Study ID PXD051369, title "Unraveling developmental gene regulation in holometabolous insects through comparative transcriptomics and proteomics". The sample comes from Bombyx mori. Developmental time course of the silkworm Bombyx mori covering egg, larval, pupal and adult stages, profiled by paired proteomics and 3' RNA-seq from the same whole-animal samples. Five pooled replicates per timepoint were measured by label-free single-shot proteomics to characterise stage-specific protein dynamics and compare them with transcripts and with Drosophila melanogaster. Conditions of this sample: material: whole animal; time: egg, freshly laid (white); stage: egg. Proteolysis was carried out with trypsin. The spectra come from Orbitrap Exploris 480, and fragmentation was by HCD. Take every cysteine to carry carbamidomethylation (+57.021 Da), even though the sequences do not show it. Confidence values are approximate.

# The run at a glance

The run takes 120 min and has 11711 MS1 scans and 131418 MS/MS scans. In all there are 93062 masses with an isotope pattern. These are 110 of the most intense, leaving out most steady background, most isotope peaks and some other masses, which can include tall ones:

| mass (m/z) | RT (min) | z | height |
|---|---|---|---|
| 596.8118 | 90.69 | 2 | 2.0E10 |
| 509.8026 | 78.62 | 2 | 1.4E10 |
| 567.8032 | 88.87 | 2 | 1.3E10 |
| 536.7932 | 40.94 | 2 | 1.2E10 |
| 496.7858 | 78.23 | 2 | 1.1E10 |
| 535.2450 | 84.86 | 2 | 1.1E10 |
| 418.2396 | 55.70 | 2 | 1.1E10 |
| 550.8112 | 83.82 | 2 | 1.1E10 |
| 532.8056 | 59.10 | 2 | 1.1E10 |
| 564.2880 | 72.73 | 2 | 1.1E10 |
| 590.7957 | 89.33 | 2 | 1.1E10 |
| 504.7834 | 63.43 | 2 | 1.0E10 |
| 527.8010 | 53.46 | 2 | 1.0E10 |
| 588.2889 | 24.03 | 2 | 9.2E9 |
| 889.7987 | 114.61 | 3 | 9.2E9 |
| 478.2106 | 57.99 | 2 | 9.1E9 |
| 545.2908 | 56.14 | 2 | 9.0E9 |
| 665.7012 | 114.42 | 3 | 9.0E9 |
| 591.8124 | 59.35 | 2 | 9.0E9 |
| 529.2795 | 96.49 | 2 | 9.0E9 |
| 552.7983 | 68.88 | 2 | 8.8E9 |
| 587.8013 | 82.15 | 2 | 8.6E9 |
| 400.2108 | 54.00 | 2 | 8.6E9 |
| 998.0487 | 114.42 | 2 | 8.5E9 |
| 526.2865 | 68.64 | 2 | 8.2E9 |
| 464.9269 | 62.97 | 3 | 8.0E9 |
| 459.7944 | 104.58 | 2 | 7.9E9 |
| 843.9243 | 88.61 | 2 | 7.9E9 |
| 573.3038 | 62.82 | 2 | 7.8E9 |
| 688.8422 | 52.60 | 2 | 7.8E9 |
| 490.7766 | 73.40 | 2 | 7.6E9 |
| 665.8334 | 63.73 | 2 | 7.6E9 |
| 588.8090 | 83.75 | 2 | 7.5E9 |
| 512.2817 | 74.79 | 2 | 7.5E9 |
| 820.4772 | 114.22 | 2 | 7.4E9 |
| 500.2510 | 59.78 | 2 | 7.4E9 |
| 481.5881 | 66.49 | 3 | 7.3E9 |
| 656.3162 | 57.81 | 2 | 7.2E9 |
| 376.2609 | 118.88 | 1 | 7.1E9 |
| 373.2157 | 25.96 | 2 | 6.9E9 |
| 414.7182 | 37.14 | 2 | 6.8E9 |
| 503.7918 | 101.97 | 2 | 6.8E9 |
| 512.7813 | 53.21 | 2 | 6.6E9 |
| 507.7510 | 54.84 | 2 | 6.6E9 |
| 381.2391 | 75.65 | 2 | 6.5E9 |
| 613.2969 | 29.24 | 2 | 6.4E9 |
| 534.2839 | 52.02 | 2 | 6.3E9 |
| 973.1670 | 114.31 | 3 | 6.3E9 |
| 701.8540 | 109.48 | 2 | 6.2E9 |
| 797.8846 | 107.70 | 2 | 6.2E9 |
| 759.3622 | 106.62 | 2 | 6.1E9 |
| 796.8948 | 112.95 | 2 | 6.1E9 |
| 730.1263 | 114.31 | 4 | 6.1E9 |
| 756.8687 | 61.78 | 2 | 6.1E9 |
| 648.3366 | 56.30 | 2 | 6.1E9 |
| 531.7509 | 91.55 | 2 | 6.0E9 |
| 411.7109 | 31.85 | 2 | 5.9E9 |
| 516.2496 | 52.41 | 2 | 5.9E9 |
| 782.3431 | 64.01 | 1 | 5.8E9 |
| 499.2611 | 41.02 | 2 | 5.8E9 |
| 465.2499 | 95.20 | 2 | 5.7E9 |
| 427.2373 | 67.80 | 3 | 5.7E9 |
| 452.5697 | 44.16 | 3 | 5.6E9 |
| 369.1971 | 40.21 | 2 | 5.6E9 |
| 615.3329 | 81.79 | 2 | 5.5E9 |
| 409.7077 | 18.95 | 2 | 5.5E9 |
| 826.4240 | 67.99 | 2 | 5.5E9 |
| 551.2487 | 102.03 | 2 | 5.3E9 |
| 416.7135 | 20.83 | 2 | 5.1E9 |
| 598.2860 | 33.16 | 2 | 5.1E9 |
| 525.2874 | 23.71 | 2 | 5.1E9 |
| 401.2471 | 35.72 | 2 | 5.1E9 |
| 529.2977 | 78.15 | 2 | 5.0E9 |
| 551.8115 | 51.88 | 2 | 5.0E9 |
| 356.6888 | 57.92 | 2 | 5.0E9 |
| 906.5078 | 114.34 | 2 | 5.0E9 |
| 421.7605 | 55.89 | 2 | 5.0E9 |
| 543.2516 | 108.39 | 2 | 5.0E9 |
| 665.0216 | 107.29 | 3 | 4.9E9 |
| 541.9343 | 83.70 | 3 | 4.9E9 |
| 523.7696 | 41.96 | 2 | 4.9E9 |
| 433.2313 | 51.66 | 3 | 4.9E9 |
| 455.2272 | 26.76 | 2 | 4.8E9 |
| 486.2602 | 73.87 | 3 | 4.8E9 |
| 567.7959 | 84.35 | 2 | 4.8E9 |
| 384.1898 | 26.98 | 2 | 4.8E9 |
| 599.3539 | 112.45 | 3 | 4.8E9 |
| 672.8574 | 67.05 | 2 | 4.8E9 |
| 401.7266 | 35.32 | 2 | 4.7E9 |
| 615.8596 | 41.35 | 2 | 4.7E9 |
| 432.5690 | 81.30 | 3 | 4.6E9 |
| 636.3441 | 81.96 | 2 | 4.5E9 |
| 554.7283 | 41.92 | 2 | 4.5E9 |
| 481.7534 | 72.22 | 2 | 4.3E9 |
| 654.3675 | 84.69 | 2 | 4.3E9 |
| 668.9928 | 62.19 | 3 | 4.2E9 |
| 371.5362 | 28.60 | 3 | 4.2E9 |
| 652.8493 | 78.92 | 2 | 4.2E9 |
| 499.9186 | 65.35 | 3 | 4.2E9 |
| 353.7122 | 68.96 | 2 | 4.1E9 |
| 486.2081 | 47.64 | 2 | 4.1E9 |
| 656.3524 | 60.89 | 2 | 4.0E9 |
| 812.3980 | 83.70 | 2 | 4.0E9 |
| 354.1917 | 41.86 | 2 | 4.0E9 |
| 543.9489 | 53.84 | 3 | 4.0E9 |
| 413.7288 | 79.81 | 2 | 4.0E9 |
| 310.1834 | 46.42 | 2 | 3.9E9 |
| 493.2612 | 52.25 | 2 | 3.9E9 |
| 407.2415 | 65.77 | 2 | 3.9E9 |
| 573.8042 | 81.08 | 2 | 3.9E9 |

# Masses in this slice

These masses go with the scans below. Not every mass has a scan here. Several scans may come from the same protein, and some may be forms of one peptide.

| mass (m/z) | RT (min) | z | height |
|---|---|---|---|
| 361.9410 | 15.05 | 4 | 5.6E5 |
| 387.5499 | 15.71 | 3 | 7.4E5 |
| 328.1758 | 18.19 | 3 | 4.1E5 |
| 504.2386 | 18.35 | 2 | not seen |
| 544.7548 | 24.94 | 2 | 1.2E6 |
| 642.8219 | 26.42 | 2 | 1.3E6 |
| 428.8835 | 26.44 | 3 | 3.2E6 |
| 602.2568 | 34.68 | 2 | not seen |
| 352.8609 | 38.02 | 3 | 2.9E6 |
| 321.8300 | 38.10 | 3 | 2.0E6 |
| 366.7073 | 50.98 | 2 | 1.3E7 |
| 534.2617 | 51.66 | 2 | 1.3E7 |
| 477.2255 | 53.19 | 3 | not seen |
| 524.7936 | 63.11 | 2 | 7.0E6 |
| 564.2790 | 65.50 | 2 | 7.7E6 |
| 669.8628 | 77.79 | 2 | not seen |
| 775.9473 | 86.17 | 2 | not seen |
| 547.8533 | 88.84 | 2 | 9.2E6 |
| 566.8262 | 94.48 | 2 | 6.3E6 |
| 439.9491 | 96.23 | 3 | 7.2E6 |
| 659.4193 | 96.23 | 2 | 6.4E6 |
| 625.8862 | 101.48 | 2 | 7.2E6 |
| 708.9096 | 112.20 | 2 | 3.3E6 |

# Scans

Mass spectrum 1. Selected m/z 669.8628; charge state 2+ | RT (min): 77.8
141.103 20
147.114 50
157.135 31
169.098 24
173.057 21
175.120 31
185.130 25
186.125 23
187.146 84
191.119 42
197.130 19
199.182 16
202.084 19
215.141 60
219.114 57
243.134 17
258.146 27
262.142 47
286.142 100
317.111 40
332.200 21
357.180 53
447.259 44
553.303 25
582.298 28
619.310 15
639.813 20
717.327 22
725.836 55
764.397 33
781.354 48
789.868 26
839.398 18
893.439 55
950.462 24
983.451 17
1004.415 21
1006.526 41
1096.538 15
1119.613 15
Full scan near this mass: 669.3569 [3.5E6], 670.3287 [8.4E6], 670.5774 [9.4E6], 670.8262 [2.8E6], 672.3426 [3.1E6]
Annotated peaks:
* 175.120 = y1
* 764.397 = y7
* 893.439 = y8
* 1006.526 = y9
* 1119.613 = y10
* 219.114 = b2
* 332.200 = b3
* 191.119 = a2
Best match: AFLLETNSTSVR picked at isotope +1 (confidence 90%)

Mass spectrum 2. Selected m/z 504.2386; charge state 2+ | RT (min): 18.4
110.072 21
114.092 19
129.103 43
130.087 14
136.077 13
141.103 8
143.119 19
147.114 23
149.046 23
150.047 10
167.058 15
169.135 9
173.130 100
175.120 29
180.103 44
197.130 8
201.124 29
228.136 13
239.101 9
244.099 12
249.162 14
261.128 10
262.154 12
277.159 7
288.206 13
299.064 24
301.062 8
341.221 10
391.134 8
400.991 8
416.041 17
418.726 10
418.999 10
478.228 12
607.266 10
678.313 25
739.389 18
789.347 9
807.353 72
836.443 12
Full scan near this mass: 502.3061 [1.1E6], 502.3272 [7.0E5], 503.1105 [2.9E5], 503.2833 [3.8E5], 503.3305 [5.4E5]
Annotated peaks:
* 175.120 = y1
* 262.154 = y2
* 478.228 = y4
* 607.266 = y5
* 678.313 = y6
* 807.353 = y7
* 201.124 = b2
* 789.347 = y7-H2O
* 173.130 = a2
Best match: TVEAESESR (confidence 95%)

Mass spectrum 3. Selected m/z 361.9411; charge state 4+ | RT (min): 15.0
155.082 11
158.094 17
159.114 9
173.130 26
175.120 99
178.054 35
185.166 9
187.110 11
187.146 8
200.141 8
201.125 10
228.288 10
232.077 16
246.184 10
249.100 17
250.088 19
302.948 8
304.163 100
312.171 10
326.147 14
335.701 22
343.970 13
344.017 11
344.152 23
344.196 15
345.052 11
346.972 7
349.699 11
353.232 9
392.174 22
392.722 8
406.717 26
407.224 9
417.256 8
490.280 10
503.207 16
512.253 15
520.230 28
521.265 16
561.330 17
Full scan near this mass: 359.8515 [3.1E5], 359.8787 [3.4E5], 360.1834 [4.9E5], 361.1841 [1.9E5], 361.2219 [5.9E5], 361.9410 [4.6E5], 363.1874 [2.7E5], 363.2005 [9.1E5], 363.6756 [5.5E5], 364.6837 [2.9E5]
Annotated peaks:
* 175.120 = y1
* 392.174 = y3
* 520.230 = y4
* 353.232 = b3
* 561.330 = b5
* 349.699 = b6^2
* 406.717 = b7^2
* 158.094 = y1-NH3
* 503.207 = y4-NH3
Best match: RPVHAHNIQGCR (confidence 99%)

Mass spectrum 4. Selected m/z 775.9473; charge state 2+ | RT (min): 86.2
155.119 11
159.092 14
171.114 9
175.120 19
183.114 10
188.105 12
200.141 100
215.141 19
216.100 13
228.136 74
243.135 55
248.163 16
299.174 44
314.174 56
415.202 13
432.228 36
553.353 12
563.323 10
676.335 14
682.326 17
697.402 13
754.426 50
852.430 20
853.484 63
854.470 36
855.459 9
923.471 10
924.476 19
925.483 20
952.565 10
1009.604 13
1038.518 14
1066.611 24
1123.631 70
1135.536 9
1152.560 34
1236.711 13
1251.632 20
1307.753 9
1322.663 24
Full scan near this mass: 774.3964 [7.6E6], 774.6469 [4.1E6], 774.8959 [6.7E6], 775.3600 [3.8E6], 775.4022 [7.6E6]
Annotated peaks:
* 175.120 = y1
* 553.353 = y5
* 697.402 = y7
* 754.426 = y8
* 952.565 = y10
* 1066.611 = y12
* 1123.631 = y13
* 1236.711 = y14
* 1307.753 = y15
* 243.135 = b2
* 314.174 = b3
* 853.484 = b10
* 215.141 = a2
* 171.114 = LG internal
* 228.136 = LGG internal
* 299.174 = ALGG internal
Best match: LEALGGGVVGGSPAPLR picked at isotope +1 (confidence 99%)

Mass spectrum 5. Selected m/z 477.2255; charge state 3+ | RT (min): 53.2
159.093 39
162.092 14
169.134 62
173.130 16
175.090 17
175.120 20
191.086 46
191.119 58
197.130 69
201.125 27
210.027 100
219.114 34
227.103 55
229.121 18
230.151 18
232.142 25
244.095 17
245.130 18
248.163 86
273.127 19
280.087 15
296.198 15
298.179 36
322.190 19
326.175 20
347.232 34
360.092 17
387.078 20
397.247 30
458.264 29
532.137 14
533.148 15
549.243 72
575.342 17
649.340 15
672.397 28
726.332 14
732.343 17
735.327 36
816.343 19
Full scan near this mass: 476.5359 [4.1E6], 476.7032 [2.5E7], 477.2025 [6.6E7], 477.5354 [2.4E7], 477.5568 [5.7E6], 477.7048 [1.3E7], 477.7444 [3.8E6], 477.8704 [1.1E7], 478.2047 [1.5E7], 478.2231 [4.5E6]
Annotated peaks: nothing assigned
Best match: unknown

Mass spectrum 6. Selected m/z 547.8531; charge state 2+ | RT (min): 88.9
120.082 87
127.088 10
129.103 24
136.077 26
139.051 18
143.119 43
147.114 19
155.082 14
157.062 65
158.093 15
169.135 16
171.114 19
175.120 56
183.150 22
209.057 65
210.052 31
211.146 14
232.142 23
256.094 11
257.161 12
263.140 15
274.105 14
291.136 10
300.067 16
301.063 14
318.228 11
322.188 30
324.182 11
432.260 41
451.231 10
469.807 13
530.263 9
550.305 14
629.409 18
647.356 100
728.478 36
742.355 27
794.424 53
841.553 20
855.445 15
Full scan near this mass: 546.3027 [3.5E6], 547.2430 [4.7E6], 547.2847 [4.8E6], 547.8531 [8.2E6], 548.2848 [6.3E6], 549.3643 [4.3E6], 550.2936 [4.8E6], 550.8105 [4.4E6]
Annotated peaks:
* 147.114 = y1
* 629.409 = y5
* 728.478 = y6
* 841.553 = y7
* 469.807 = y8^2
* 129.103 = a2
Best match: VGPLVQQILK (confidence 90%)

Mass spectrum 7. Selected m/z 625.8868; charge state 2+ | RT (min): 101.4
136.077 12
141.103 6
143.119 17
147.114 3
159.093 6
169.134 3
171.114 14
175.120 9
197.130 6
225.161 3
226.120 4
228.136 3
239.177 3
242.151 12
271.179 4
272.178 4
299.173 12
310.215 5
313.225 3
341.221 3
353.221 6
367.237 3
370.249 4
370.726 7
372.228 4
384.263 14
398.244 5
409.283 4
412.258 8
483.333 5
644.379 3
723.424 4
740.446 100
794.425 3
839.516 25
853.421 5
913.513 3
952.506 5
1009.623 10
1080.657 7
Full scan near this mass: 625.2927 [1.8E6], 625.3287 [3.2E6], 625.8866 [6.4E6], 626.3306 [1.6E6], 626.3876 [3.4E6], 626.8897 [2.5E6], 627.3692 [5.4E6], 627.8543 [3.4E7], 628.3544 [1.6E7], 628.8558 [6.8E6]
Annotated peaks:
* 175.120 = y1
* 740.446 = y6
* 370.726 = y6^2
* 839.516 = y7
* 1009.623 = y9
* 1080.657 = y10
* 171.114 = b2
* 242.151 = b3
* 299.173 = b4
* 412.258 = b5
* 723.424 = y6-NH3
* 143.119 = a2
* 271.179 = a4
* 384.263 = a5
* 169.134 = VP-CO internal
* 197.130 = VP internal
* 226.120 = PQ internal
* 228.136 = QV internal
* 310.215 = LVP internal
* 341.221 = LQV internal
* 367.237 = GLVP internal
Best match: GLAGLVPQLQVR (confidence 99%)

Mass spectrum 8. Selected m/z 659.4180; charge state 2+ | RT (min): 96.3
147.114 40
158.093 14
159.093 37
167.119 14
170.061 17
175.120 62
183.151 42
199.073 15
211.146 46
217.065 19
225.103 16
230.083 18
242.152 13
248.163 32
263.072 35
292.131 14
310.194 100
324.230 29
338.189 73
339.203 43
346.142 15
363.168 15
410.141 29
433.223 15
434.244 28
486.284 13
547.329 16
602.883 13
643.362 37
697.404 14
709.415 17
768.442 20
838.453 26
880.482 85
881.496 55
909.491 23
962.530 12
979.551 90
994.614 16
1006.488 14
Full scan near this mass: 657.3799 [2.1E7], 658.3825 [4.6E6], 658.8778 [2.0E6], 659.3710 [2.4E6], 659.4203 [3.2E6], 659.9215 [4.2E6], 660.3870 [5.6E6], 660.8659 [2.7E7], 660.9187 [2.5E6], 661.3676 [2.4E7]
Annotated peaks:
* 147.114 = y1
* 697.404 = y6
* 768.442 = y7
* 994.614 = y9
* 602.883 = y11^2
* 211.146 = b2
* 324.230 = b3
* 183.151 = a2
Best match: LPLLLAHALTQK (confidence 99%)

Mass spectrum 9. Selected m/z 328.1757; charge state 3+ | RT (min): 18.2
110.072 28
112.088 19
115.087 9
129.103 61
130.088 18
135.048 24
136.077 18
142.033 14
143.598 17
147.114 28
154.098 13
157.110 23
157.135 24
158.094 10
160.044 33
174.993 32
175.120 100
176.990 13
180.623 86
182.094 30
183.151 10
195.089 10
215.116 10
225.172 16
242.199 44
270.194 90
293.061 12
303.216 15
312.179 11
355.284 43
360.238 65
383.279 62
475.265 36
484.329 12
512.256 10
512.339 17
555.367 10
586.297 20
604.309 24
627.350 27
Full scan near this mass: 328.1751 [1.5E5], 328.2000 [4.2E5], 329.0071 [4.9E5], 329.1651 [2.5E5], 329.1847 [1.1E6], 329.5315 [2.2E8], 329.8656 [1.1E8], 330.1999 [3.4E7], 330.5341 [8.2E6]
Annotated peaks:
* 175.120 = y1
* 312.179 = y2
* 512.256 = y4
* 157.110 = y1-H2O
* 158.094 = y1-NH3
* 157.135 = a2
* 110.072 = imm. H
* 112.088 = imm. R-NH3
Best match: ALASQAEHR (confidence 90%)

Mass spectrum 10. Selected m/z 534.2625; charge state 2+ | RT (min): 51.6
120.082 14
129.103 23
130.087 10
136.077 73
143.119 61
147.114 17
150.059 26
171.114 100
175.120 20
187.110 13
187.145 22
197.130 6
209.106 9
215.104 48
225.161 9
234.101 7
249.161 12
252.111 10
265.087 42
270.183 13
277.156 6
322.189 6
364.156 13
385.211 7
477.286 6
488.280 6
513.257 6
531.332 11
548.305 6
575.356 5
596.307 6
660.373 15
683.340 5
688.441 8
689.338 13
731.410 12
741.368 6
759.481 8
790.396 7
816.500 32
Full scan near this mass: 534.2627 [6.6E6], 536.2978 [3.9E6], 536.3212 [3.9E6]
Annotated peaks:
* 175.120 = y1
* 531.332 = y5
* 660.373 = y6
* 731.410 = y7
* 136.077 = imm. Y
Best match: GDYAEAITAR picked at isotope +1 (confidence 60%) / anything else (confidence 40%)

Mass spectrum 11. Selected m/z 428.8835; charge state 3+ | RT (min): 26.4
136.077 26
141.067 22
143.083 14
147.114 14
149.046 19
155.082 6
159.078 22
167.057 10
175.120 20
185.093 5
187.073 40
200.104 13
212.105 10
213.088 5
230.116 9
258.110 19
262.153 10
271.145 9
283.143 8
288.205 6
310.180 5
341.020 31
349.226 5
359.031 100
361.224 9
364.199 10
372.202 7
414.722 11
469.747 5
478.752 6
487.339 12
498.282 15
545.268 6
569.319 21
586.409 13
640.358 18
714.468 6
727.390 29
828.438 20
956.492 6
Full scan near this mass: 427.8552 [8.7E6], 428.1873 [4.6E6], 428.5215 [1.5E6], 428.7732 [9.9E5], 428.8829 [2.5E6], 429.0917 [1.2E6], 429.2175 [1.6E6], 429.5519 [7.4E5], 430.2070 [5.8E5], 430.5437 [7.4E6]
Annotated peaks:
* 175.120 = y1
* 262.153 = y2
* 361.224 = y3
* 498.282 = y4
* 569.319 = y5
* 640.358 = y6
* 727.390 = y7
* 364.199 = y7^2
* 828.438 = y8
* 414.722 = y8^2
* 956.492 = y10
* 478.752 = y10^2
* 187.073 = b2
* 258.110 = b3
* 469.747 = y10-H2O^2
* 159.078 = a2
* 230.116 = a3
* 143.083 = AA internal
* 200.104 = AAG internal
Best match: ADAAGATSAAHVSR (confidence 99%)

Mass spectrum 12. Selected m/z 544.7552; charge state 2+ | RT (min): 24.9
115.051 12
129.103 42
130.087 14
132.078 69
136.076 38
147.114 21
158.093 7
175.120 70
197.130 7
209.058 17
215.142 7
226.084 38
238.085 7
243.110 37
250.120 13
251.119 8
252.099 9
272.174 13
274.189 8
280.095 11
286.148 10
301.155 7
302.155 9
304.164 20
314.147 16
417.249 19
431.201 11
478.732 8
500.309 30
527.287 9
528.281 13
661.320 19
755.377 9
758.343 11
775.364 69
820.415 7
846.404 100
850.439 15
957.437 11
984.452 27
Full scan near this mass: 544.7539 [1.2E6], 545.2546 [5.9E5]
Annotated peaks:
* 175.120 = y1
* 304.164 = y2
* 417.249 = y3
* 661.320 = y5
* 775.364 = y6
* 846.404 = y7
* 243.110 = b2
* 314.147 = b3
* 158.093 = y1-NH3
* 528.281 = y4-H2O
* 758.343 = y6-NH3
* 957.437 = y8-NH3
* 478.732 = y8-H2O^2
* 226.084 = b2-NH3
Best match: NQANDEIER (confidence 99%)

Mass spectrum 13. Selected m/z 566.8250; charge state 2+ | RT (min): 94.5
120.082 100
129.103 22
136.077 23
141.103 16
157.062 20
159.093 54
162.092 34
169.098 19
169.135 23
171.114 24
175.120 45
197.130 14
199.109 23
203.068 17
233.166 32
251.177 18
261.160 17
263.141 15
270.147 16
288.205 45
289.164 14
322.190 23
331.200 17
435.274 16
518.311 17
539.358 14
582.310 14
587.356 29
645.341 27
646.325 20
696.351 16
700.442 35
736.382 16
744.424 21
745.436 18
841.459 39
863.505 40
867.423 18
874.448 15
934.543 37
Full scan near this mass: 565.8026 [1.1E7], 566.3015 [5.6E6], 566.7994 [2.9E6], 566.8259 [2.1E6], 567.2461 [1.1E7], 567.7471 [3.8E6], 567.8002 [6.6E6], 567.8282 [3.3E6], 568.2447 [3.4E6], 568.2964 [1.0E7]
Annotated peaks:
* 175.120 = y1
* 587.356 = y5
* 700.442 = y6
* 863.505 = y7
* 934.543 = y8
* 199.109 = b2
* 270.147 = b3
* 171.114 = a2
* 136.077 = imm. Y
Best match: TPAYIEILGR (confidence 99%)

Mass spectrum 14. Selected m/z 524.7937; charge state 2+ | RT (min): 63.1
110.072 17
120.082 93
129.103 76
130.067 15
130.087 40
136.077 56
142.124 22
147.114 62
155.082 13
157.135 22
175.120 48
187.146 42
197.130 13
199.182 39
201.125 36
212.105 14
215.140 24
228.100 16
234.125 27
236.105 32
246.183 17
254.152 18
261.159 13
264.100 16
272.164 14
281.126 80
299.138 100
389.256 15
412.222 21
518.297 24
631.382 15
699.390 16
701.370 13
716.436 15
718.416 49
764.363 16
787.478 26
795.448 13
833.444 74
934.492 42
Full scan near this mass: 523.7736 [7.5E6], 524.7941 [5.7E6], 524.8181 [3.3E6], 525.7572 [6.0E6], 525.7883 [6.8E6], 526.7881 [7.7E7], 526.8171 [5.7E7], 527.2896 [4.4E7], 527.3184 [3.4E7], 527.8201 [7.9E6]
Annotated peaks:
* 175.120 = y1
* 389.256 = y3
* 518.297 = y4
* 631.382 = y5
* 718.416 = y6
* 833.444 = y7
* 934.492 = y8
* 215.140 = b2
* 197.130 = b2-H2O
* 187.146 = a2
Best match: LTDSLELTR picked at isotope +1 (confidence 99%)

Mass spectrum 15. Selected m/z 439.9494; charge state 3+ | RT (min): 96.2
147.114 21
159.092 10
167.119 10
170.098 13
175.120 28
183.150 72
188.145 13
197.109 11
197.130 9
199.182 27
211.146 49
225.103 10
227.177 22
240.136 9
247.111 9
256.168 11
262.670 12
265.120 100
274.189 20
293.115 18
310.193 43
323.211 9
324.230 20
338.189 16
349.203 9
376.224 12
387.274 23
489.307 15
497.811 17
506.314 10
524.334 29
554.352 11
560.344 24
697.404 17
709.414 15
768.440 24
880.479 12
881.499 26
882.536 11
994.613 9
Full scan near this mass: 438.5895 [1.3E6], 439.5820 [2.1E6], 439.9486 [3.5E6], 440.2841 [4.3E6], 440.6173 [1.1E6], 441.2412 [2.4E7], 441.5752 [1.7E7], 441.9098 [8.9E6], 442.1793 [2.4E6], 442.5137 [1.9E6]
Same neutral mass as scan 8, at another charge and at about the same time. The peaks in common include that scan's b2, b3, y1, y6, y7 and y9.
Annotated peaks:
* 147.114 = y1
* 376.224 = y3
* 489.307 = y4
* 560.344 = y5
* 697.404 = y6
* 349.203 = y6^2
* 768.440 = y7
* 994.613 = y9
* 497.811 = y9^2
* 554.352 = y10^2
* 211.146 = b2
* 324.230 = b3
* 183.150 = a2
Best match: LPLLLAHALTQK (confidence 99%)

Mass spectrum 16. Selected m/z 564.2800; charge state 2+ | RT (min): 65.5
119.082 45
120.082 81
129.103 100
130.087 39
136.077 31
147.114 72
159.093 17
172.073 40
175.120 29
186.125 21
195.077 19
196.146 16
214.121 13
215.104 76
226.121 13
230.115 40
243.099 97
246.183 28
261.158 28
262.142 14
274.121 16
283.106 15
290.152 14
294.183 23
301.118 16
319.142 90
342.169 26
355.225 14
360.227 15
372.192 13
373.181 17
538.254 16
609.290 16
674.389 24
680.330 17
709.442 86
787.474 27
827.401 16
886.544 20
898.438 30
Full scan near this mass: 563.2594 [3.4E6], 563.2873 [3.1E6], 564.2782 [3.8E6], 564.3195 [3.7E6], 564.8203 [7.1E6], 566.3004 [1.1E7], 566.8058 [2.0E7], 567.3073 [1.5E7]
Annotated peaks:
* 147.114 = y1
* 262.142 = y2
* 538.254 = y4
* 609.290 = y5
* 680.330 = y6
* 827.401 = y7
* 898.438 = y8
* 230.115 = b2
* 129.103 = y1-H2O
* 130.087 = y1-NH3
* 290.152 = AFA internal
* 120.082 = imm. F
Best match: TQAFAAFEDK (confidence 90%)

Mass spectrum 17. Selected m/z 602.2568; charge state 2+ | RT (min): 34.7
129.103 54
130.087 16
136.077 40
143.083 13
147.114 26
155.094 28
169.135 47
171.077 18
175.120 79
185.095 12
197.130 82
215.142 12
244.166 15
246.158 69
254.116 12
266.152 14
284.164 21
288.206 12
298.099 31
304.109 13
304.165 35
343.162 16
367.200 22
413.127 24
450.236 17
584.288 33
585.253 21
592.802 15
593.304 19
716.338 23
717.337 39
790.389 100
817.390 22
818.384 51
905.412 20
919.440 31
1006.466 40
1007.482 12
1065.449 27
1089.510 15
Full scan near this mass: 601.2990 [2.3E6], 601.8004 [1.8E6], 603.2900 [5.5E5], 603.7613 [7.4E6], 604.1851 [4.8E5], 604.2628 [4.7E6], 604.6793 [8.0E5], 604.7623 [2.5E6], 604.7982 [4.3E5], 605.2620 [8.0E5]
Annotated peaks:
* 175.120 = y1
* 246.158 = y2
* 790.389 = y7
* 905.412 = y8
* 1065.449 = y9
* 298.099 = b2
* 413.127 = b3
Best match: HCDPANFDAR picked at isotope +1 (confidence 99%)

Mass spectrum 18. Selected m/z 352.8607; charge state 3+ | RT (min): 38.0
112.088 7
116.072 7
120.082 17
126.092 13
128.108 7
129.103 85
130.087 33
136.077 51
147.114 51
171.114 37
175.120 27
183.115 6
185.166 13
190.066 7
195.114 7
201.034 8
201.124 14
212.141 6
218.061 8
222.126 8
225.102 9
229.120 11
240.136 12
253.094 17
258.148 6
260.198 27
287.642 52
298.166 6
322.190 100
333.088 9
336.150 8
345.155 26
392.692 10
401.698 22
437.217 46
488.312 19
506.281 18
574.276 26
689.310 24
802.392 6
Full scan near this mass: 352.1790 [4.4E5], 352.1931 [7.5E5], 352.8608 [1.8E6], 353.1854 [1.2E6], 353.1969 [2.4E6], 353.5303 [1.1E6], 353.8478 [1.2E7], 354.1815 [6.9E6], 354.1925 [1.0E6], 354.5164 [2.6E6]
Annotated peaks:
* 175.120 = y1
* 506.281 = y4
* 185.166 = a2
* 112.088 = imm. R-NH3
Best match: LVNSHMISR (confidence 90%)

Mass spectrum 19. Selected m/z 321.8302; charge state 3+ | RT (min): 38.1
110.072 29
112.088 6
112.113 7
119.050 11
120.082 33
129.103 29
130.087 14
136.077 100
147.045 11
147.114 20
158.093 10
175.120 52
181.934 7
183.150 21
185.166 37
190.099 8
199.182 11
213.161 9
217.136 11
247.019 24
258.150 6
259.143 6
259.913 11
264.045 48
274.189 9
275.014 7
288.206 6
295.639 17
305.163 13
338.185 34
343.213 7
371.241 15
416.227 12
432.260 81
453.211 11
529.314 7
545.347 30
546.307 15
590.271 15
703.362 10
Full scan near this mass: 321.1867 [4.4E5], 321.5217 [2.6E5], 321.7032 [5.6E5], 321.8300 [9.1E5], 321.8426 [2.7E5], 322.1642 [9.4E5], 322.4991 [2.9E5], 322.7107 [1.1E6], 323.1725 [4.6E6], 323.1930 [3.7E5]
Annotated peaks:
* 175.120 = y1
* 338.185 = y2
* 453.211 = y3
* 590.271 = y4
* 295.639 = y4^2
* 703.362 = y5
* 158.093 = y1-NH3
* 110.072 = imm. H
* 112.088 = imm. R-NH3
* 136.077 = imm. Y
Best match: YPLHDYR (confidence 99%)

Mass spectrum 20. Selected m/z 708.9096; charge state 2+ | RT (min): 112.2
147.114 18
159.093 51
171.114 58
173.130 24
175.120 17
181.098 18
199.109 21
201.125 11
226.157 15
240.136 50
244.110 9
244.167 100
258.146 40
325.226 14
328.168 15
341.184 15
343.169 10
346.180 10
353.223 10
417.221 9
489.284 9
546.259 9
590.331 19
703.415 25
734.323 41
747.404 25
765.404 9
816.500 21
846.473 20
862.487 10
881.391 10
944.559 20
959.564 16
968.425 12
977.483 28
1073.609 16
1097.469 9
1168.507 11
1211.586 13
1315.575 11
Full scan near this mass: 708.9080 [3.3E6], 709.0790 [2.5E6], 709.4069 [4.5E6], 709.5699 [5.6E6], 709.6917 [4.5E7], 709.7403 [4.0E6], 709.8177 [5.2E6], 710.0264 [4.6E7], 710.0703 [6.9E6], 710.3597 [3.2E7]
Annotated peaks:
* 175.120 = y1
* 747.404 = y7
* 846.473 = y8
* 959.564 = y9
* 171.114 = b2
* 258.146 = b3
* 240.136 = b3-H2O
Best match: GLSSLLVGTLDSVR (confidence 90%)
Apparently also in the isolation window: VGWEQLLTSINR/2 at m/z 708.39, with y4 489.284, y5 590.331, y6 703.415, y7 816.500, y8 944.559, y9 1073.609

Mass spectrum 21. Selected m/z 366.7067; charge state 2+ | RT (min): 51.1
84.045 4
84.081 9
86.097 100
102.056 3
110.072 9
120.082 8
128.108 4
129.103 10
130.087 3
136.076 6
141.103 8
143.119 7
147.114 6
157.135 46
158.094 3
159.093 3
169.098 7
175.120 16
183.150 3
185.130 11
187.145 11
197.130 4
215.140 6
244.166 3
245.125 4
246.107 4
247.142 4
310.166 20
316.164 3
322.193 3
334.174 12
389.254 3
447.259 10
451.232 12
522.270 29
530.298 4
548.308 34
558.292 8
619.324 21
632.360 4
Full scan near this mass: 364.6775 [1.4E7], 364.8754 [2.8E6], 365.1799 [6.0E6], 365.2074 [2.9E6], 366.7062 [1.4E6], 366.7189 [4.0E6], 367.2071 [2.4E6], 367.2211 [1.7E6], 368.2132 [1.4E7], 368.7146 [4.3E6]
Annotated peaks: nothing assigned
Best match: unknown

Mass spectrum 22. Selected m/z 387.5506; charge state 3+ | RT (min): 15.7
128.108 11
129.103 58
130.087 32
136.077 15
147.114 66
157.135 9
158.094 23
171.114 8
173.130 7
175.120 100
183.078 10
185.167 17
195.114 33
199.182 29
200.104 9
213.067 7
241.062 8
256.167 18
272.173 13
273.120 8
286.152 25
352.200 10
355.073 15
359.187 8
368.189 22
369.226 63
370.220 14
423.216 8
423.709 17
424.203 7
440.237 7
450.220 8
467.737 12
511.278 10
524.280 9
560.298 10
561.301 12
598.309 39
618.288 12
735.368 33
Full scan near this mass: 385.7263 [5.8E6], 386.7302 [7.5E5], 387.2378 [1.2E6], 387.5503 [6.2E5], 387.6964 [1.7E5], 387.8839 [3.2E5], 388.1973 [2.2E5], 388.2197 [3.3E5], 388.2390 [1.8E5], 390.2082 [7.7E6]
Annotated peaks:
* 175.120 = y1
* 440.237 = y3
* 511.278 = y4
* 598.309 = y5
* 735.368 = y6
* 368.189 = y6^2
* 467.737 = y8^2
* 524.280 = y9^2
* 158.094 = y1-NH3
* 286.152 = y2-NH3
* 423.216 = y3-NH3
* 359.187 = y6-H2O^2
* 423.709 = y7-NH3^2
* 352.200 = b7-H2O^2
* 199.182 = a2
* 200.104 = AQ internal
Best match: LLAQHSAHQR (confidence 99%)

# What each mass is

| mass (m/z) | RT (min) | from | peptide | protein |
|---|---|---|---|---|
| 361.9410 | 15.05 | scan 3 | RPVHAHNIQGCR | UBR-type domain-containing protein (A0A8R2M1Z7) |
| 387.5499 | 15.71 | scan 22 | LLAQHSAHQR | UBR-type domain-containing protein (A0A8R2M1Z7) |
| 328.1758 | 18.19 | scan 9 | ALASQAEHR | UBR-type domain-containing protein (A0A8R2M1Z7) |
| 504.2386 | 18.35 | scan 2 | TVEAESESR | UBR-type domain-containing protein (A0A8R2M1Z7) |
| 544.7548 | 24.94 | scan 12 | NQANDEIER | Rab-GAP TBC domain-containing protein (A0A8R2DQC0) |
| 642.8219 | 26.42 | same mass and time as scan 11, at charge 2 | ADAAGATSAAHVSR | UBR-type domain-containing protein (A0A8R2M1Z7) |
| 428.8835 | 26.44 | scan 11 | ADAAGATSAAHVSR | UBR-type domain-containing protein (A0A8R2M1Z7) |
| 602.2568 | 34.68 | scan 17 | HCDPANFDAR picked at isotope +1 | UBR-type domain-containing protein (A0A8R2M1Z7) |
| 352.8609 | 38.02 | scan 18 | LVNSHMISR | UBR-type domain-containing protein (A0A8R2M1Z7) |
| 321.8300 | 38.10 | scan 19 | YPLHDYR | UBR-type domain-containing protein (A0A8R2M1Z7) |
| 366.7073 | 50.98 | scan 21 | unassigned | - |
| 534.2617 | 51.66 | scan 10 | GDYAEAITAR picked at isotope +1 (uncertain) | Rab-GAP TBC domain-containing protein (A0A8R2DQC0), if the peptide is right |
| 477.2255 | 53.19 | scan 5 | unassigned | - |
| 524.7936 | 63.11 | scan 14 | LTDSLELTR picked at isotope +1 | UBR-type domain-containing protein (A0A8R2M1Z7) |
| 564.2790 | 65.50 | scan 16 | TQAFAAFEDK | Eukaryotic translation initiation factor 4 gamma 2 (A0A8R2HQR7) |
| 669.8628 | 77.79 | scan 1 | AFLLETNSTSVR picked at isotope +1 | UBR-type domain-containing protein (A0A8R2M1Z7) |
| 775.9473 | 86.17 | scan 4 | LEALGGGVVGGSPAPLR picked at isotope +1 | UBR-type domain-containing protein (A0A8R2M1Z7) |
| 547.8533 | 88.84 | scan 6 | VGPLVQQILK | UBR-type domain-containing protein (A0A8R2M1Z7) |
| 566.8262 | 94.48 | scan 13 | TPAYIEILGR | UBR-type domain-containing protein (A0A8R2M1Z7) |
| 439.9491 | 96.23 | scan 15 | LPLLLAHALTQK | Eukaryotic translation initiation factor 4 gamma 2 (A0A8R2HQR7) |
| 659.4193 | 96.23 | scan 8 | LPLLLAHALTQK | Eukaryotic translation initiation factor 4 gamma 2 (A0A8R2HQR7) |
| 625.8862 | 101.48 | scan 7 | GLAGLVPQLQVR | Eukaryotic translation initiation factor 4 gamma 2 (A0A8R2HQR7) |
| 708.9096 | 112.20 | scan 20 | GLSSLLVGTLDSVR | Rab-GAP TBC domain-containing protein (A0A8R2DQC0) |

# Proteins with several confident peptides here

- Scans 1, 2, 3, 4, 6, 9, 11, 13, 14, 17, 18, 19 and 22: 13 peptides of UBR-type domain-containing protein (A0A8R2M1Z7). These scans cover residues 468-494, 1279-1287, 1845-1856, 2441-2450, 2991-2999, 3143-3156, 3248-3257, 3422-3431, 3444-3455, 3593-3601, 3912-3920 and 4387-4393 of its 5256 residues.
- Scans 7, 8, 15 and 16: 3 peptides of Eukaryotic translation initiation factor 4 gamma 2 (A0A8R2HQR7). These scans cover residues 41-50, 418-429 and 495-506 of its 672 residues.
- Scans 12 and 20: 2 peptides of Rab-GAP TBC domain-containing protein (A0A8R2DQC0). These scans cover residues 37-50 and 517-525 of its 1130 residues. Scan 10 may belong here too.